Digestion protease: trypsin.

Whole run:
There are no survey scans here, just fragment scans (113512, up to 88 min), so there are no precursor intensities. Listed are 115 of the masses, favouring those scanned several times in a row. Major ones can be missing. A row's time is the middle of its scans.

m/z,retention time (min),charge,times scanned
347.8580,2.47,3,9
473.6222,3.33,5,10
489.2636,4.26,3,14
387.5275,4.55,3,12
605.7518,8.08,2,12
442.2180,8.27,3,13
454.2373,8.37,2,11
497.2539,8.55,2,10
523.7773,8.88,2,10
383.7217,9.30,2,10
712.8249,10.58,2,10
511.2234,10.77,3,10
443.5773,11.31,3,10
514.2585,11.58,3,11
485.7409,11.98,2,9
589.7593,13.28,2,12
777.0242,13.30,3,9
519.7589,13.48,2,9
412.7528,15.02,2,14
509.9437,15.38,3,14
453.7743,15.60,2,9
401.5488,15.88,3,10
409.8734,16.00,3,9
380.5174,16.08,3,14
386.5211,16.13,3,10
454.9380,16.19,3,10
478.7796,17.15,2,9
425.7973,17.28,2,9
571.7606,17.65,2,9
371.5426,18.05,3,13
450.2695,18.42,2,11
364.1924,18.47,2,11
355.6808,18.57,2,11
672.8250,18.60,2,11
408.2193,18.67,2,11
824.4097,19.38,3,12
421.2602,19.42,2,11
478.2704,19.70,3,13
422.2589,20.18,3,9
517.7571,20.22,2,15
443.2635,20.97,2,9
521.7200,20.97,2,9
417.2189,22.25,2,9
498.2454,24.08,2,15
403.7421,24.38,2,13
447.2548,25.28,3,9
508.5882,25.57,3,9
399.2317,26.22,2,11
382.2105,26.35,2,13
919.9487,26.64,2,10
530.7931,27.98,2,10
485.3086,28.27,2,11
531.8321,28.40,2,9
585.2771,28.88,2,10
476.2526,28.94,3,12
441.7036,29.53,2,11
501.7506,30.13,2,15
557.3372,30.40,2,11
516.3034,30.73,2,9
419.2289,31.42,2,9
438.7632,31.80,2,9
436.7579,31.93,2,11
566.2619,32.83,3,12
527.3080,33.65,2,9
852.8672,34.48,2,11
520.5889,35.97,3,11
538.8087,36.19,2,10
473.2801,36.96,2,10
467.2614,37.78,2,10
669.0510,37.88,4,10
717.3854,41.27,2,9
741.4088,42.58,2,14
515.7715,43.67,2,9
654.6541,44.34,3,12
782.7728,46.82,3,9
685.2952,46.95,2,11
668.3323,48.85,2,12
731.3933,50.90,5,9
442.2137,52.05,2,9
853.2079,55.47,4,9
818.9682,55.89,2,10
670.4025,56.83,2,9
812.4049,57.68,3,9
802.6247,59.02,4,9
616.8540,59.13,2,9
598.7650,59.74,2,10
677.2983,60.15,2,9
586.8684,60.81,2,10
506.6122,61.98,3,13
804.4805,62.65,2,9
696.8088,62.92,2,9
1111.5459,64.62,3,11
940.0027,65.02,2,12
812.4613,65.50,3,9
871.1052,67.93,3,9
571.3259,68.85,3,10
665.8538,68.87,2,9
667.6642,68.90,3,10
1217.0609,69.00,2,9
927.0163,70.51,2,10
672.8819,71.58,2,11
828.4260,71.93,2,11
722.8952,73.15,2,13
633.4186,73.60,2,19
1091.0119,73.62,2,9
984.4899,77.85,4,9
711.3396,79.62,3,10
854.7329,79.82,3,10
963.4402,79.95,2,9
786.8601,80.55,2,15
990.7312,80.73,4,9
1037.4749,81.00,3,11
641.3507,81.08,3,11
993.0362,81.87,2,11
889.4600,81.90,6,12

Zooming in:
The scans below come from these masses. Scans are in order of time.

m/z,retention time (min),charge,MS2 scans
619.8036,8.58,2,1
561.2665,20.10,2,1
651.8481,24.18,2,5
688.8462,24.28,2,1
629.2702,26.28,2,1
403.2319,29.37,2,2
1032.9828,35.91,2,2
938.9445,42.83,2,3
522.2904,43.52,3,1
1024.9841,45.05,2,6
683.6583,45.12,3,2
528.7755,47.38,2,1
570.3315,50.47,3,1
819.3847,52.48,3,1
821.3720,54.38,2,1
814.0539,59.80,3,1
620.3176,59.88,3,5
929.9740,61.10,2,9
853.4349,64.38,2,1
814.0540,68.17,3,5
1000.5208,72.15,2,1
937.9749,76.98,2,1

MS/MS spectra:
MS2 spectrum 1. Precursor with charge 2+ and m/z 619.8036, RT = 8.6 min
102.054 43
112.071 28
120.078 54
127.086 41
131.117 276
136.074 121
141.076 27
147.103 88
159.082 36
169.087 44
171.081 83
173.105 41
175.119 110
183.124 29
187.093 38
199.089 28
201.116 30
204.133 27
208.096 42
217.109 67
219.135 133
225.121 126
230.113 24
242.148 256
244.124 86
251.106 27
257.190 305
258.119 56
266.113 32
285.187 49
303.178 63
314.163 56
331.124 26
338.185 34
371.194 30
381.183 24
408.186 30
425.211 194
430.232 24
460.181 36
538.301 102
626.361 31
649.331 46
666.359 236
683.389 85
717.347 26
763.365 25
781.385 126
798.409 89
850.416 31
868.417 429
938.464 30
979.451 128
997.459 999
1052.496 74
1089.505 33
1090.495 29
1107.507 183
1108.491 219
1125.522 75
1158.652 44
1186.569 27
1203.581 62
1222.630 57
Peptide matches:
- LQESDQISYR	99%
Assignments: 175.119 [y1], 338.185 [y2], 425.211 [y3], 538.301 [y4], 666.359 [y5], 781.385 [y6], 868.417 [y7], 997.459 [y8], 1125.522 [y9], 242.148 [b2], 371.194 [b3], 408.186 [y3-NH3], 649.331 [y5-NH3], 763.365 [y6-H2O], 850.416 [y7-H2O], 979.451 [y8-H2O], 1107.507 [y9-H2O], 1108.491 [y9-NH3], 225.121 [b2-NH3], 331.124 [internal SDQ], 136.074 [imm Y]

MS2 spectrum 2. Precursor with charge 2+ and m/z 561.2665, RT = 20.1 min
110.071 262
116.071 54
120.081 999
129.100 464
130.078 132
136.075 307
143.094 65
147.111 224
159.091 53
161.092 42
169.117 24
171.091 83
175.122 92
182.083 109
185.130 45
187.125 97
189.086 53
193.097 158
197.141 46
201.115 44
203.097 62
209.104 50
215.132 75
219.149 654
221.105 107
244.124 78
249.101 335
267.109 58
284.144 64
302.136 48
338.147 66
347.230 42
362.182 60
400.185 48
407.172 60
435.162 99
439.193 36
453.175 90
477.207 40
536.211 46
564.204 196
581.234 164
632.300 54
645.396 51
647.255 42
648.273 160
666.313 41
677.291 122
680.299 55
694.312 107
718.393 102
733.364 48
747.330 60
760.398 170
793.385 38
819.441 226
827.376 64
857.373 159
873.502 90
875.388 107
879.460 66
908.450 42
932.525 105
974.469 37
Peptide matches:
- FVQDAHELY	85%
Assignments: 182.083 [y1], 632.300 [y5], 747.330 [y6], 875.388 [y7], 974.469 [y8], 827.376 [b7], 857.373 [y7-H2O], 219.149 [a2], 338.147 [internal AHE], 453.175 [internal DAHE], 110.071 [imm H], 120.081 [imm F], 136.075 [imm Y]

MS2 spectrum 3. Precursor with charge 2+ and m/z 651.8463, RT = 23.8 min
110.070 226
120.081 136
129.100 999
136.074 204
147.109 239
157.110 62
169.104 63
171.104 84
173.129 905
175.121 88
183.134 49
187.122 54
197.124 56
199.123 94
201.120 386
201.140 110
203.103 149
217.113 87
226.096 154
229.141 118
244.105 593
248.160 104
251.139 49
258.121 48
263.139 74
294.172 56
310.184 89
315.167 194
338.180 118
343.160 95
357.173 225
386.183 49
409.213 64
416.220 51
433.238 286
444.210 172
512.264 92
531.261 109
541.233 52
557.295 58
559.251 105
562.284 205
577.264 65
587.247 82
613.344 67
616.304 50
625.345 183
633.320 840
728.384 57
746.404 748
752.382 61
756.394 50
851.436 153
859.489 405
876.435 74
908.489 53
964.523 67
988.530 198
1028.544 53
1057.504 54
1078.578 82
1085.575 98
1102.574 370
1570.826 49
Peptide matches:
- SINELIAEGQTK	99%
Assignments: 248.160 [y2], 433.238 [y4], 562.284 [y5], 633.320 [y6], 746.404 [y7], 859.489 [y8], 988.530 [y9], 1102.574 [y10], 201.120 [b2], 315.167 [b3], 444.210 [b4], 557.295 [b5], 416.220 [y4-NH3], 728.384 [y7-H2O], 173.129 [a2]

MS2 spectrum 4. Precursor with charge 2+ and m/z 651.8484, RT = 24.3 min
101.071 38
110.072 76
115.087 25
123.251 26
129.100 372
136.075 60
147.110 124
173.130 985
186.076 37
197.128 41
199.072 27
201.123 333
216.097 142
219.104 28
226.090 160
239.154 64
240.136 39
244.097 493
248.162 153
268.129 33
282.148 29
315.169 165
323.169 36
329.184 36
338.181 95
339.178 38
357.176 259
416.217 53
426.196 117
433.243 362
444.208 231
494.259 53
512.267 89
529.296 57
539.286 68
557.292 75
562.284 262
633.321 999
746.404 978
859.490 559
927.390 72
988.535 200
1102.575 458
Same precursor as scan 3 and at about the same time. The peaks in common include scan 3's y2, y4, y5, y6, y7, y8, y9 and y10.
Peptide matches:
- SINELIAEGQTK	99%
Assignments: 147.110 [y1], 248.162 [y2], 433.243 [y4], 562.284 [y5], 633.321 [y6], 746.404 [y7], 859.490 [y8], 988.535 [y9], 1102.575 [y10], 201.123 [b2], 315.169 [b3], 444.208 [b4], 557.292 [b5], 416.217 [y4-NH3], 426.196 [b4-H2O], 539.286 [b5-H2O], 173.130 [a2], 529.296 [a5], 357.176 [internal INE], 101.071 [imm Q]

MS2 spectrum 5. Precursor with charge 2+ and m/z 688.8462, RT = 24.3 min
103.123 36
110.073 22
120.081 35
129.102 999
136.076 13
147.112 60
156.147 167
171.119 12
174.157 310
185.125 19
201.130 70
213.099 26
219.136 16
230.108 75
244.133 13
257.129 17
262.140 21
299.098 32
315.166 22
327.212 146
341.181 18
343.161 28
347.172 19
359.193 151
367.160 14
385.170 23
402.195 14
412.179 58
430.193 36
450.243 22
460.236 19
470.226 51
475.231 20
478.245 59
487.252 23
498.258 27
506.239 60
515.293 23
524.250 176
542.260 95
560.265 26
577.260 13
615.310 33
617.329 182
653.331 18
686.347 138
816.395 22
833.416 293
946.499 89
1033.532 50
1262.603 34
Peptide matches:
- LDNSLFAQQPDK isolated at M+1	99%
Assignments: 147.112 [y1], 262.140 [y2], 359.193 [y3], 487.252 [y4], 615.310 [y5], 686.347 [y6], 833.416 [y7], 946.499 [y8], 1033.532 [y9], 1262.603 [y11], 343.161 [b3], 430.193 [b4], 129.102 [y1-H2O], 341.181 [y3-H2O], 470.226 [y4-NH3], 816.395 [y7-NH3], 412.179 [b4-H2O], 315.166 [a3], 347.172 [internal FAQ], 475.231 [internal FAQQ], 120.081 [imm F]

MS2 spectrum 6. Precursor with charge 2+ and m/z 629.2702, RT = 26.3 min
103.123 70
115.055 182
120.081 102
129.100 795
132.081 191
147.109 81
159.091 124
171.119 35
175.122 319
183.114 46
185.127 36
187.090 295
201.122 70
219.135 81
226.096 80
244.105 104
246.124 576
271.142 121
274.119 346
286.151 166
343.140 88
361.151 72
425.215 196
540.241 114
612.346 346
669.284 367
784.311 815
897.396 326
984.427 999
Peptide matches:
- SWSLN[Deamidated]EDSYR	99%
Assignments: 175.122 [y1], 425.215 [y3], 540.241 [y4], 669.284 [y5], 784.311 [y6], 897.396 [y7], 984.427 [y8], 274.119 [b2], 361.151 [b3], 343.140 [b3-H2O], 246.124 [a2], 183.114 [internal SL-H2O], 201.122 [internal SL], 159.091 [imm W]

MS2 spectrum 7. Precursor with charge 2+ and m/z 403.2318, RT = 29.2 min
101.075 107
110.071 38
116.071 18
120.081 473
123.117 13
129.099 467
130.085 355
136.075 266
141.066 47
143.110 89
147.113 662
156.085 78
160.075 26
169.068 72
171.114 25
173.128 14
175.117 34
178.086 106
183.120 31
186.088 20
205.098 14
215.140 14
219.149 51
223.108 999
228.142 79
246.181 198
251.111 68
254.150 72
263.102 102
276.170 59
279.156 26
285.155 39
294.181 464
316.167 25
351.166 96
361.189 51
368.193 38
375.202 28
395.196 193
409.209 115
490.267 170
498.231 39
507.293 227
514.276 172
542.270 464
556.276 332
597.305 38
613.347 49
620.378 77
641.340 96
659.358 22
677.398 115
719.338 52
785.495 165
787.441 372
Peptide matches:
- QGLNFVK	98%
Assignments: 147.113 [y1], 246.181 [y2], 507.293 [y4], 254.150 [y4 2+], 620.378 [y5], 677.398 [y6], 186.088 [b2], 130.085 [y1-NH3], 490.267 [y4-NH3], 542.270 [b5-H2O], 641.340 [b6-H2O], 285.155 [internal GLN], 361.189 [internal NFV], 375.202 [internal LNF], 120.081 [imm F]

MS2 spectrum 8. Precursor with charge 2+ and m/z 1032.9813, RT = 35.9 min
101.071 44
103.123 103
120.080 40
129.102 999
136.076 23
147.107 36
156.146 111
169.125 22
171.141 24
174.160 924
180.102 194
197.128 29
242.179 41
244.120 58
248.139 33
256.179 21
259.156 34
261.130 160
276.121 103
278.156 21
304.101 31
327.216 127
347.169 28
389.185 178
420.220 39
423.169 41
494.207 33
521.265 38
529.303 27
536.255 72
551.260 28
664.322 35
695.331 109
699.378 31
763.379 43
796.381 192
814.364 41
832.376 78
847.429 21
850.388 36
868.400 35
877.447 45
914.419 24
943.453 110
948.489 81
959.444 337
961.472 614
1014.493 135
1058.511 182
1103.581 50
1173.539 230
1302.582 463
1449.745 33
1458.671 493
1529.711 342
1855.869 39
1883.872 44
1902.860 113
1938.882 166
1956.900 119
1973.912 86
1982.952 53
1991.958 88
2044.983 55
Peptide matches:
- LM[Oxidation]QFAGVEDVYTSSTGSTR	99%
Assignments: 420.220 [y4], 521.265 [y5], 695.331 [y7], 796.381 [y8], 959.444 [y9], 1058.511 [y10], 1173.539 [y11], 1302.582 [y12], 1458.671 [y14], 1529.711 [y15], 261.130 [b2], 389.185 [b3], 536.255 [b4], 763.379 [b7], 197.128 [b2-CH4SO], 699.378 [b7-CH4SO], 943.453 [b9-CH4SO], 276.121 [internal TSS], 347.169 [internal QFA], 423.169 [internal M[Oxidation]QF], 494.207 [internal M[Oxidation]QFA], 101.071 [imm Q], 120.080 [imm F], 136.076 [imm Y]

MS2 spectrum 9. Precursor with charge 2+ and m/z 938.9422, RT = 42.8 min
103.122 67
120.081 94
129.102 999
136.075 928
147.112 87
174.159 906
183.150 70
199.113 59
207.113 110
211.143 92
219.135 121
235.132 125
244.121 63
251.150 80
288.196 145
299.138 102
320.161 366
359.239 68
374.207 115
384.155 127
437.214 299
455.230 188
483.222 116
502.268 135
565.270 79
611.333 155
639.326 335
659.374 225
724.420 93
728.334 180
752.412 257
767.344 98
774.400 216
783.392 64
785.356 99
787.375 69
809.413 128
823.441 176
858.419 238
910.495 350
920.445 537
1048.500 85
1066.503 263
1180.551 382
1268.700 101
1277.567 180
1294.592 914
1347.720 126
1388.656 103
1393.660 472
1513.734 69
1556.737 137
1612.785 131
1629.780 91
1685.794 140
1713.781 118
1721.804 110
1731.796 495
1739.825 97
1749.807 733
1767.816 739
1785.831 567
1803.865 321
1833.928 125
Peptide matches:
- VGYYVNNEYDLEELR isolated at M+1	99%
Assignments: 659.374 [y5], 774.400 [y6], 1066.503 [y8], 1180.551 [y9], 1294.592 [y10], 1393.660 [y11], 1556.737 [y12], 320.161 [b3], 483.222 [b4], 920.445 [y7-NH3], 1048.500 [y8-H2O], 1277.567 [y10-NH3], 129.102 [a2], 455.230 [a4], 384.155 [internal GYY], 136.075 [imm Y]

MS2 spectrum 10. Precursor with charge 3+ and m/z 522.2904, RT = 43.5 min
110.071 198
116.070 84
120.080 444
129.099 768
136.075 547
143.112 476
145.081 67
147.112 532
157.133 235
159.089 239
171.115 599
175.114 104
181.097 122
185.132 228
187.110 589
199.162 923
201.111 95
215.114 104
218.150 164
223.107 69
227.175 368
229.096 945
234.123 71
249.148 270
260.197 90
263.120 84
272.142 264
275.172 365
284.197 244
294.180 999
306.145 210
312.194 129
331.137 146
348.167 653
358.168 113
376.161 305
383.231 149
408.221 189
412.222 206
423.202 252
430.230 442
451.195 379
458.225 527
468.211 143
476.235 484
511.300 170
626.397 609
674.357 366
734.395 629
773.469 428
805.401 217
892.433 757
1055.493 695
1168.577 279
Peptide matches:
- VAIIIYSMYGHVAK	99%
Assignments: 147.112 [y1], 218.150 [y2], 511.300 [y5], 674.357 [y6], 805.401 [y7], 892.433 [y8], 1055.493 [y9], 1168.577 [y10], 171.115 [b2], 284.197 [b3], 110.071 [imm H], 136.075 [imm Y]

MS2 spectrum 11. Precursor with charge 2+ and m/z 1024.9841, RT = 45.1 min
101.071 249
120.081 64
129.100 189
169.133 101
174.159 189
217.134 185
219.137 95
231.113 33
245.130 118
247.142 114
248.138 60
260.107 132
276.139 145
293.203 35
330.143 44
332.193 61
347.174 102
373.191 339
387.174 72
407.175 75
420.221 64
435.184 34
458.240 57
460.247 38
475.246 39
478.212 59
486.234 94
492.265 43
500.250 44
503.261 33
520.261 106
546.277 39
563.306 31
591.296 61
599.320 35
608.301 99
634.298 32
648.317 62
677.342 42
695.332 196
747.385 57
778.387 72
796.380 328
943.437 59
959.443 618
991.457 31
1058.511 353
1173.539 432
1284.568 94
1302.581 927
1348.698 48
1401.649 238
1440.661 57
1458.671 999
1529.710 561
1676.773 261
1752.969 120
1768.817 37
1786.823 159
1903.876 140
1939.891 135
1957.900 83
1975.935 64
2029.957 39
Against scan 8, this peptide measures about 15.99 Da lighter. The peaks in common include scan 8's y7, y8, y9, y10, y11, y12, y14 and y15. Shifted by that mass: scan 8's b2 to 245.130, b3 to 373.191, b4 to 520.261, b7 to 747.385.
Peptide matches:
- LMQFAGVEDVYTSSTGSTR	99%
Assignments: 420.221 [y4], 608.301 [y6], 695.332 [y7], 796.380 [y8], 959.443 [y9], 1058.511 [y10], 1173.539 [y11], 1302.581 [y12], 1401.649 [y13], 1458.671 [y14], 1529.710 [y15], 1676.773 [y16], 245.130 [b2], 373.191 [b3], 520.261 [b4], 591.296 [b5], 648.317 [b6], 747.385 [b7], 991.457 [b9], 503.261 [y5-H2O], 1284.568 [y12-H2O], 1440.661 [y14-H2O], 1786.823 [y17-H2O], 217.134 [a2], 492.265 [a4], 260.107 [internal MQ], 347.174 [internal QFA], 407.175 [internal MQF], 478.212 [internal MQFA], 101.071 [imm Q], 120.081 [imm F]

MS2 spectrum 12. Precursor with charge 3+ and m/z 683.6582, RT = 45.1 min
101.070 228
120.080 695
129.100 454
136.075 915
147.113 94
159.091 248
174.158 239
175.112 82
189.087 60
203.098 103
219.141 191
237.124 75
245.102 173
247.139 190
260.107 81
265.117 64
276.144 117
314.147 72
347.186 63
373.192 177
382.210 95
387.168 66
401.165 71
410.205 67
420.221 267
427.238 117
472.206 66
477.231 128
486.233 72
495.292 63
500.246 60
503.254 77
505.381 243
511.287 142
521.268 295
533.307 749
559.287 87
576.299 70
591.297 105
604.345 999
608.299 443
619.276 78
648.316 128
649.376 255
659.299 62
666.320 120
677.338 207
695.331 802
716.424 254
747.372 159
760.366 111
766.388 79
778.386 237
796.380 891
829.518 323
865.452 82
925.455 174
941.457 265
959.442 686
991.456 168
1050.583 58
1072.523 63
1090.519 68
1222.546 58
The same neutral mass as scan 11, in a different charge state and at about the same time. Recurring here: that scan's b5, b6, b9, y4, y6, y7, y8 and y9.
Peptide matches:
- LMQFAGVEDVYTSSTGSTR	99%
Assignments: 420.221 [y4], 521.268 [y5], 608.299 [y6], 695.331 [y7], 796.380 [y8], 959.442 [y9], 373.192 [b3], 591.297 [b5], 648.316 [b6], 991.456 [b9], 1090.519 [b10], 503.254 [y5-H2O], 1072.523 [b10-H2O], 189.087 [internal TS], 237.124 [internal YT-CO], 260.107 [internal MQ], 265.117 [internal YT], 401.165 [internal GVED], 101.070 [imm Q], 120.080 [imm F], 136.075 [imm Y]

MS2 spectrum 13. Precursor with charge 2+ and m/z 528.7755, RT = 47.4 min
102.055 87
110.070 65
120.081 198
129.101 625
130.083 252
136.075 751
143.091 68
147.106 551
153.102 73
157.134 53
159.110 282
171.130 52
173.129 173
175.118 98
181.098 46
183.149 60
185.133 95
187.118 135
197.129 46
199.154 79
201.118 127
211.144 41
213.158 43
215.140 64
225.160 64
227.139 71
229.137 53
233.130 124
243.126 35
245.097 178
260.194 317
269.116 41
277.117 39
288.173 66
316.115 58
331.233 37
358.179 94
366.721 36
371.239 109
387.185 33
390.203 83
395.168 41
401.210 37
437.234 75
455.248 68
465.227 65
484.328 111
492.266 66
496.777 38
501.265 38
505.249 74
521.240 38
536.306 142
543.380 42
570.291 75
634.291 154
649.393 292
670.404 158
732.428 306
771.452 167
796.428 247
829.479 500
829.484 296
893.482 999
Peptide matches:
- YPM[Oxidation]LFELK	50%
- YPM[Oxidation]LFEIK	50%
Assignments (best match): 260.194 [y2], 536.306 [y4], 649.393 [y5], 796.428 [y6], 893.482 [y7], 521.240 [b4], 129.101 [y1-H2O], 732.428 [y6-CH4SO], 390.203 [y6-NH3 2+], 829.479 [y7-CH4SO], 233.130 [a2], 496.777 [prec-CH4SO 2+], 358.179 [internal PM[Oxidation]L], 505.249 [internal PM[Oxidation]LF], 634.291 [internal PM[Oxidation]LFE], 102.055 [imm E], 120.081 [imm F], 136.075 [imm Y]

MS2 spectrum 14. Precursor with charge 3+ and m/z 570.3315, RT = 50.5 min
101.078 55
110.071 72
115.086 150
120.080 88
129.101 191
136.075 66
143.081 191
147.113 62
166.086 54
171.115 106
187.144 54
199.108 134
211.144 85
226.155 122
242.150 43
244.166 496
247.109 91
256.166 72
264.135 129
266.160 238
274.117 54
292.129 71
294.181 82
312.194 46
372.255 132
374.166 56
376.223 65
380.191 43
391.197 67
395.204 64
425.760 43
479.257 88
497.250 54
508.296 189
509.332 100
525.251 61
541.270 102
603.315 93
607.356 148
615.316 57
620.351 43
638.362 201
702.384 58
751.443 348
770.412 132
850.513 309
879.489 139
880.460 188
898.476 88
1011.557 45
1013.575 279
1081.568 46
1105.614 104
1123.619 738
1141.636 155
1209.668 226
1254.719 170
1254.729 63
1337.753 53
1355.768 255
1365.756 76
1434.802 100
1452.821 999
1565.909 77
Peptide matches:
- RVSTPPLVRELPTSR isolated at M+1	20%
- VLTKNIQFAHANKPK	5%
Assignments (best match): 702.384 [y6], 1452.821 [y13], 638.362 [b6], 751.443 [b7], 376.223 [b7 2+], 850.513 [b8], 425.760 [b8 2+], 1434.802 [y13-H2O], 120.080 [b2-NH3 2+], 620.351 [b6-H2O], 294.181 [internal LPT-H2O], 312.194 [internal LPT]

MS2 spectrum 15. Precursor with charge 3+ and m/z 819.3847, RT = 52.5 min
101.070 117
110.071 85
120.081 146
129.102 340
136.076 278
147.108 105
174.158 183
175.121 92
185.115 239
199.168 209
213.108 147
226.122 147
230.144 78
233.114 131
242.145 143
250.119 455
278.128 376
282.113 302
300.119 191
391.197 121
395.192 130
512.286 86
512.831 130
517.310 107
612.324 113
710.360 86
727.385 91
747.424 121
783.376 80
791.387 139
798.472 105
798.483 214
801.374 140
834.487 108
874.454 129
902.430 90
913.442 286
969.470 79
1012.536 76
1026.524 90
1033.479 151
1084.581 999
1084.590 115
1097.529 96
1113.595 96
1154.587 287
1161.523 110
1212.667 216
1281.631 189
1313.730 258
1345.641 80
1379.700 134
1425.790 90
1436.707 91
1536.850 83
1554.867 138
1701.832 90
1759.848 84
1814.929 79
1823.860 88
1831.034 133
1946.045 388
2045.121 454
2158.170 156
Peptide matches:
- NYINQYSEVAIQMVM[Oxidation]HM[Oxidation]QPK	85%
Assignments: 902.430 [y7], 1033.479 [y8], 1161.523 [y9], 1345.641 [y11], 1823.860 [y15], 391.197 [b3], 129.102 [y1-H2O], 969.470 [y8-CH4SO], 1097.529 [y9-CH4SO], 1759.848 [y15-CH4SO], 250.119 [a2], 101.070 [imm Q], 110.071 [imm H], 136.076 [imm Y]
Apparently also in the isolation window: DPSLVDYIQITKPIYVAHTAGR/3 at m/z 819.78, with 175.121 [y1], 300.119 [b3], 612.324 [y6], 874.454 [y8], 1084.590 [y10], 1313.730 [y12], 1831.034 [y16], 1946.045 [y17], 2045.121 [y18]

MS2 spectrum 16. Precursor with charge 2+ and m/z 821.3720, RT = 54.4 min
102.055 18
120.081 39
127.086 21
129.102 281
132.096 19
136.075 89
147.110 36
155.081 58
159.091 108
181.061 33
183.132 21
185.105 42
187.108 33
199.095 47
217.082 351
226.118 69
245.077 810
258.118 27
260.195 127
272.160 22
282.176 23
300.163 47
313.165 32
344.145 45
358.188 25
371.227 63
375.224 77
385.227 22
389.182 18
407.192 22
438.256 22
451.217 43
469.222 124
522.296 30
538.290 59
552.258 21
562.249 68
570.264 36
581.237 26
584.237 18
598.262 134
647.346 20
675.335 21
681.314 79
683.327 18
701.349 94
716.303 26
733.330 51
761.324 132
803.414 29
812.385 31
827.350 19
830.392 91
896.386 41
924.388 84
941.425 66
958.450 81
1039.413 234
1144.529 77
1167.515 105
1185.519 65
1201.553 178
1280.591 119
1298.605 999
Peptide matches:
- DEVPGWQEYYDKL	99%
Assignments: 260.195 [y2], 375.224 [y3], 538.290 [y4], 701.349 [y5], 830.392 [y6], 958.450 [y7], 1144.529 [y8], 1201.553 [y9], 1298.605 [y10], 245.077 [b2], 344.145 [b3], 941.425 [y7-NH3], 1280.591 [y10-H2O], 217.082 [a2], 127.086 [internal PG-CO], 155.081 [internal PG], 407.192 [internal YDK], 469.222 [internal PGWQ], 584.237 [internal QEYY], 598.262 [internal PGWQE], 761.324 [internal PGWQEY], 102.055 [imm E], 136.075 [imm Y], 159.091 [imm W]

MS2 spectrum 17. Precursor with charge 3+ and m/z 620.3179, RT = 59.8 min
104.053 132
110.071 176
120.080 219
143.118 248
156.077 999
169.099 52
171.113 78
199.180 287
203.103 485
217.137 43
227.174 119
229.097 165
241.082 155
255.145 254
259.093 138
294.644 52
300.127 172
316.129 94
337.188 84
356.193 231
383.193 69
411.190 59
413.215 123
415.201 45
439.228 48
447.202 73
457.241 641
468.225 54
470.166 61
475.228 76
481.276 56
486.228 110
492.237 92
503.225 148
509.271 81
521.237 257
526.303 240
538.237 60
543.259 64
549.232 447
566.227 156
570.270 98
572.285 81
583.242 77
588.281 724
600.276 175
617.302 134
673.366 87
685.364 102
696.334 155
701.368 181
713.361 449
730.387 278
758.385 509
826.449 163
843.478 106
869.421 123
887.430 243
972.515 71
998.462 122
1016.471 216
Peptide matches:
- IINNAFGIEEGLMTTVH	99%
Assignments: 156.077 [y1], 255.145 [y2], 356.193 [y3], 457.241 [y4], 588.281 [y5], 294.644 [y5 2+], 701.368 [y6], 758.385 [y7], 887.430 [y8], 1016.471 [y9], 227.174 [b2], 526.303 [b5], 673.366 [b6], 730.387 [b7], 843.478 [b8], 972.515 [b9], 439.228 [y4-H2O], 570.270 [y5-H2O], 869.421 [y8-H2O], 998.462 [y9-H2O], 509.271 [b5-NH3], 713.361 [b7-NH3], 826.449 [b8-NH3], 199.180 [a2], 143.118 [internal GI-CO], 171.113 [internal GI], 203.103 [internal TT], 241.082 [internal EE-H2O], 259.093 [internal EE], 413.215 [internal INNA], 104.053 [imm M], 110.071 [imm H], 120.080 [imm F]

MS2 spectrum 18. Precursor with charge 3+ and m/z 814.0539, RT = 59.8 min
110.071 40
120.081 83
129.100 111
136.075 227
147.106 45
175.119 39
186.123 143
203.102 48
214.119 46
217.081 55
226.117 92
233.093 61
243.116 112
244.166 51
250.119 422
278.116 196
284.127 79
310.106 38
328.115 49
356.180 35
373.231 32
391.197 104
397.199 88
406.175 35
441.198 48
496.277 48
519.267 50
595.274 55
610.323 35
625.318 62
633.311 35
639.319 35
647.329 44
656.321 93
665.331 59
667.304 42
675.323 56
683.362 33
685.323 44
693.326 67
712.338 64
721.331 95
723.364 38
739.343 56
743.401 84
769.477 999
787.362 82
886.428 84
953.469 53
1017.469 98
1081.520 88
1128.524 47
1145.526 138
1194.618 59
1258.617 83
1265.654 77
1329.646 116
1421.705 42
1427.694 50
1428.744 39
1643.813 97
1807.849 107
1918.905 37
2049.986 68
Relative to scan 15, the neutral mass is about 15.99 Da lighter. Recurring here: that scan's b3. Shifted by that mass: scan 15's y7 to 886.428, y8 to 1017.469, y9 to 1145.526, y11 to 1329.646, y15 to 1807.849.
Peptide matches:
- NYINQYSEVAIQMVMHM[Oxidation]QPK	99%
Assignments: 244.166 [y2], 519.267 [y4], 656.321 [y5], 787.362 [y6], 886.428 [y7], 1017.469 [y8], 1145.526 [y9], 1258.617 [y10], 1329.646 [y11], 665.331 [y11 2+], 1428.744 [y12], 1807.849 [y15], 2049.986 [y17], 278.116 [b2], 391.197 [b3], 633.311 [b5], 723.364 [y6-CH4SO], 953.469 [y8-CH4SO], 1194.618 [y10-CH4SO], 1265.654 [y11-CH4SO], 1918.905 [y16-NH3], 250.119 [a2], 406.175 [internal NQY], 110.071 [imm H], 136.075 [imm Y]

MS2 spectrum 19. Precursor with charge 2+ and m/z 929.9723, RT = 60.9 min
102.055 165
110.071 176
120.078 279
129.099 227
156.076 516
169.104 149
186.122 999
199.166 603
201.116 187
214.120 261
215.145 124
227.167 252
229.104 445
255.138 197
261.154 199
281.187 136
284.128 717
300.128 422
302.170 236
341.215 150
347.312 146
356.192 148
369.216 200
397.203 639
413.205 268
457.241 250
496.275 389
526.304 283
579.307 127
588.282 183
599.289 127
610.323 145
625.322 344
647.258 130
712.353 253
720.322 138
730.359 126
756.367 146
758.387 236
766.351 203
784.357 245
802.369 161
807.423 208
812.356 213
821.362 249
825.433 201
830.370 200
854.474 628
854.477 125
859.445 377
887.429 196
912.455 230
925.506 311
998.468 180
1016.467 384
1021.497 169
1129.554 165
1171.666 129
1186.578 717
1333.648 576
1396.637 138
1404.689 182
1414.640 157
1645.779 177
The same neutral mass as scan 17, at another charge. Shared peaks include that scan's b5, y1, y3, y4, y5, y7, y8 and y9.
Peptide matches:
- IINNAFGIEEGLMTTVH	99%
Assignments: 156.076 [y1], 356.192 [y3], 457.241 [y4], 588.282 [y5], 758.387 [y7], 887.429 [y8], 1016.467 [y9], 1129.554 [y10], 1186.578 [y11], 1333.648 [y12], 1404.689 [y13], 341.215 [b3], 526.304 [b5], 998.468 [y9-H2O], 300.128 [internal NNA], 302.170 [internal TTV], 102.055 [imm E], 110.071 [imm H], 120.078 [imm F]

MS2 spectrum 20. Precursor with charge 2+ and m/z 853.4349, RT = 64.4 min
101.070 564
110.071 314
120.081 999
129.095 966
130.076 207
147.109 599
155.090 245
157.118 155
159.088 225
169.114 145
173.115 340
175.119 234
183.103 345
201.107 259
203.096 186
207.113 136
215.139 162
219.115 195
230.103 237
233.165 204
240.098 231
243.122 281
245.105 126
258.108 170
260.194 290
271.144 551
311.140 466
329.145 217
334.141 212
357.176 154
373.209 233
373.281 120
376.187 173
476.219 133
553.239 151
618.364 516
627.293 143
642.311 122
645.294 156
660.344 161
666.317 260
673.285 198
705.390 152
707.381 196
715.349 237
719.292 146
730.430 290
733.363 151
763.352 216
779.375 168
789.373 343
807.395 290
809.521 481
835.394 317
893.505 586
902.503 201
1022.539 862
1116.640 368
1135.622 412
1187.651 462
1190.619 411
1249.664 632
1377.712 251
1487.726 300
Peptide matches:
- EAQQNIEYLEDLLK	98%
Assignments: 260.194 [y2], 373.281 [y3], 730.430 [y6], 893.505 [y7], 1022.539 [y8], 1135.622 [y9], 1249.664 [y10], 1377.712 [y11], 329.145 [b3], 553.239 [b5-H2O], 666.317 [b6-H2O], 357.176 [internal NIE], 101.070 [imm Q]

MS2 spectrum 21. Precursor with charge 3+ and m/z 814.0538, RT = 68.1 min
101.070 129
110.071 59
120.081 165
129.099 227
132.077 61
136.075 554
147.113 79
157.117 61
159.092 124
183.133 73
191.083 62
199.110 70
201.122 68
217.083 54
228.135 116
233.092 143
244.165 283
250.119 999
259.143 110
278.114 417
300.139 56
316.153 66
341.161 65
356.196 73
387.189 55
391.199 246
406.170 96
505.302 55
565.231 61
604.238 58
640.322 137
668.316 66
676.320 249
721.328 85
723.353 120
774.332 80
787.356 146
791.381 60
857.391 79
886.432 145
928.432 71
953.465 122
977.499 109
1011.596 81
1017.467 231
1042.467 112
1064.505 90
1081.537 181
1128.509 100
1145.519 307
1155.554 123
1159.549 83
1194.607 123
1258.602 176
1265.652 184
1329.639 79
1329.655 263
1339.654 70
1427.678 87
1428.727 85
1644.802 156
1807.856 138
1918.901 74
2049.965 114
Same precursor as scan 18, but 8 min later. A modification may sit on another residue here, which would move the fragments between the two sites. The peaks in common include scan 18's y7, y8, y9, y10, y11, y12, y15 and y17.
Peptide matches:
- NYINQYSEVAIQMVM[Oxidation]HMQPK	95%
- NYINQYSEVAIQMVMHM[Oxidation]QPK	5%
Assignments (best match): 147.113 [y1], 244.165 [y2], 640.322 [y5], 787.356 [y6], 886.432 [y7], 1017.467 [y8], 1145.519 [y9], 1258.602 [y10], 1329.655 [y11], 1428.727 [y12], 1644.802 [y14], 1807.856 [y15], 2049.965 [y17], 278.114 [b2], 391.199 [b3], 953.465 [y8-CH4SO], 1128.509 [y9-NH3], 1194.607 [y10-CH4SO], 1265.652 [y11-CH4SO], 1918.901 [y16-NH3], 250.119 [a2], 217.083 [internal SE], 228.135 [internal IN], 316.153 [internal SEV], 356.196 [internal INQ], 387.189 [internal SEVA], 406.170 [internal NQY], 101.070 [imm Q], 110.071 [imm H], 136.075 [imm Y]

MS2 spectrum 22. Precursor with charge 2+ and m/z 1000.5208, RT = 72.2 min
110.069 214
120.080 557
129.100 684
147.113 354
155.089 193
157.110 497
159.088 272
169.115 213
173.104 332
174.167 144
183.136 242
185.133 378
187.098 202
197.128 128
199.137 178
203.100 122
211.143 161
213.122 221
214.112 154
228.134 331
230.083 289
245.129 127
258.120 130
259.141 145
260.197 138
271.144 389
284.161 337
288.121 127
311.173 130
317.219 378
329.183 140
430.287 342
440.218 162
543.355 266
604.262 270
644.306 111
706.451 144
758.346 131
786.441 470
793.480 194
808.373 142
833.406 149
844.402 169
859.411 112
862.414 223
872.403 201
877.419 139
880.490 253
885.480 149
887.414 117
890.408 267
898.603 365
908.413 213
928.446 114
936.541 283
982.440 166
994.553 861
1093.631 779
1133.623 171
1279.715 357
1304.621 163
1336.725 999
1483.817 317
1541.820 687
Peptide matches:
- GVATEGFGWVNSSYLLGLK isolated at M+2	90%
- GVATEGFGWVNSSYILGLK isolated at M+2	10%
Assignments (best match): 147.113 [y1], 260.197 [y2], 317.219 [y3], 706.451 [y6], 793.480 [y7], 994.553 [y9], 1093.631 [y10], 1279.715 [y11], 1336.725 [y12], 1483.817 [y13], 228.134 [b3], 329.183 [b4], 311.173 [b4-H2O], 440.218 [b5-H2O], 644.306 [b7-H2O], 887.414 [b9-H2O], 129.100 [a2], 288.121 [internal TEG], 120.080 [imm F]

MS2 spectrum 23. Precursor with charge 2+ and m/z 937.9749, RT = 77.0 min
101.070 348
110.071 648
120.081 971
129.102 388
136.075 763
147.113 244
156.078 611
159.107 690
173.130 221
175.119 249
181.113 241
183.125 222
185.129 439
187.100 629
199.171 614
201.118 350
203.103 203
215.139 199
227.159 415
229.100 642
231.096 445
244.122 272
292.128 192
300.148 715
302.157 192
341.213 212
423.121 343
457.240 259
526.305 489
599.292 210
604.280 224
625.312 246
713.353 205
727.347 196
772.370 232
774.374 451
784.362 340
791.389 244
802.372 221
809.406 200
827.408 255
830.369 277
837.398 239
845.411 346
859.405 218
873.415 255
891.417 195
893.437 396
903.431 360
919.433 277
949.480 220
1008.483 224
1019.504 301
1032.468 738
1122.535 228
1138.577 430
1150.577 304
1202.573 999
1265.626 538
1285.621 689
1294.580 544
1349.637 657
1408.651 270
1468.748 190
Relative to scan 17, this peptide measures about 16.00 Da heavier. The peaks in common include that scan's b5, y1 and y4. Moved by the same mass: that scan's y5 to 604.280, y7 to 774.374, y8 to 903.431, y9 to 1032.468.
Peptide matches:
- IINNAFGIEEGLM[Oxidation]TTVH	99%
Assignments: 156.078 [y1], 457.240 [y4], 604.280 [y5], 774.374 [y7], 903.431 [y8], 1032.468 [y9], 1202.573 [y11], 1349.637 [y12], 341.213 [b3], 526.305 [b5], 1138.577 [y11-CH4SO], 713.353 [b7-NH3], 110.071 [imm H], 120.081 [imm F]

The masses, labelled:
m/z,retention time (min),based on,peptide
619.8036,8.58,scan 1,LQESDQISYR
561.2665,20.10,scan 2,FVQDAHELY
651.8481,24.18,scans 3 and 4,SINELIAEGQTK
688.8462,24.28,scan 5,LDNSLFAQQPDK isolated at M+1
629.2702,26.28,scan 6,SWSLN[Deamidated]EDSYR
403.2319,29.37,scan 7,QGLNFVK
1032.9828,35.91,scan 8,LM[Oxidation]QFAGVEDVYTSSTGSTR
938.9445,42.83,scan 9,VGYYVNNEYDLEELR isolated at M+1
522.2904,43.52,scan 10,VAIIIYSMYGHVAK
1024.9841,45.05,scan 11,LMQFAGVEDVYTSSTGSTR
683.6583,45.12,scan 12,LMQFAGVEDVYTSSTGSTR
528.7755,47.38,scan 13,YPM[Oxidation]LFELK (I or L uncertain)
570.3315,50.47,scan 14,RVSTPPLVRELPTSR isolated at M+1 (only a guess)
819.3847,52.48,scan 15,NYINQYSEVAIQMVM[Oxidation]HM[Oxidation]QPK
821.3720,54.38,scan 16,DEVPGWQEYYDKL
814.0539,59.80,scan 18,NYINQYSEVAIQMVMHM[Oxidation]QPK
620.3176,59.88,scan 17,IINNAFGIEEGLMTTVH
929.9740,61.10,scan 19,IINNAFGIEEGLMTTVH
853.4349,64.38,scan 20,EAQQNIEYLEDLLK
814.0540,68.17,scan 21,NYINQYSEVAIQMVM[Oxidation]HMQPK (site uncertain)
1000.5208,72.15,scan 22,GVATEGFGWVNSSYLLGLK isolated at M+2
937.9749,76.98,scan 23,IINNAFGIEEGLM[Oxidation]TTVH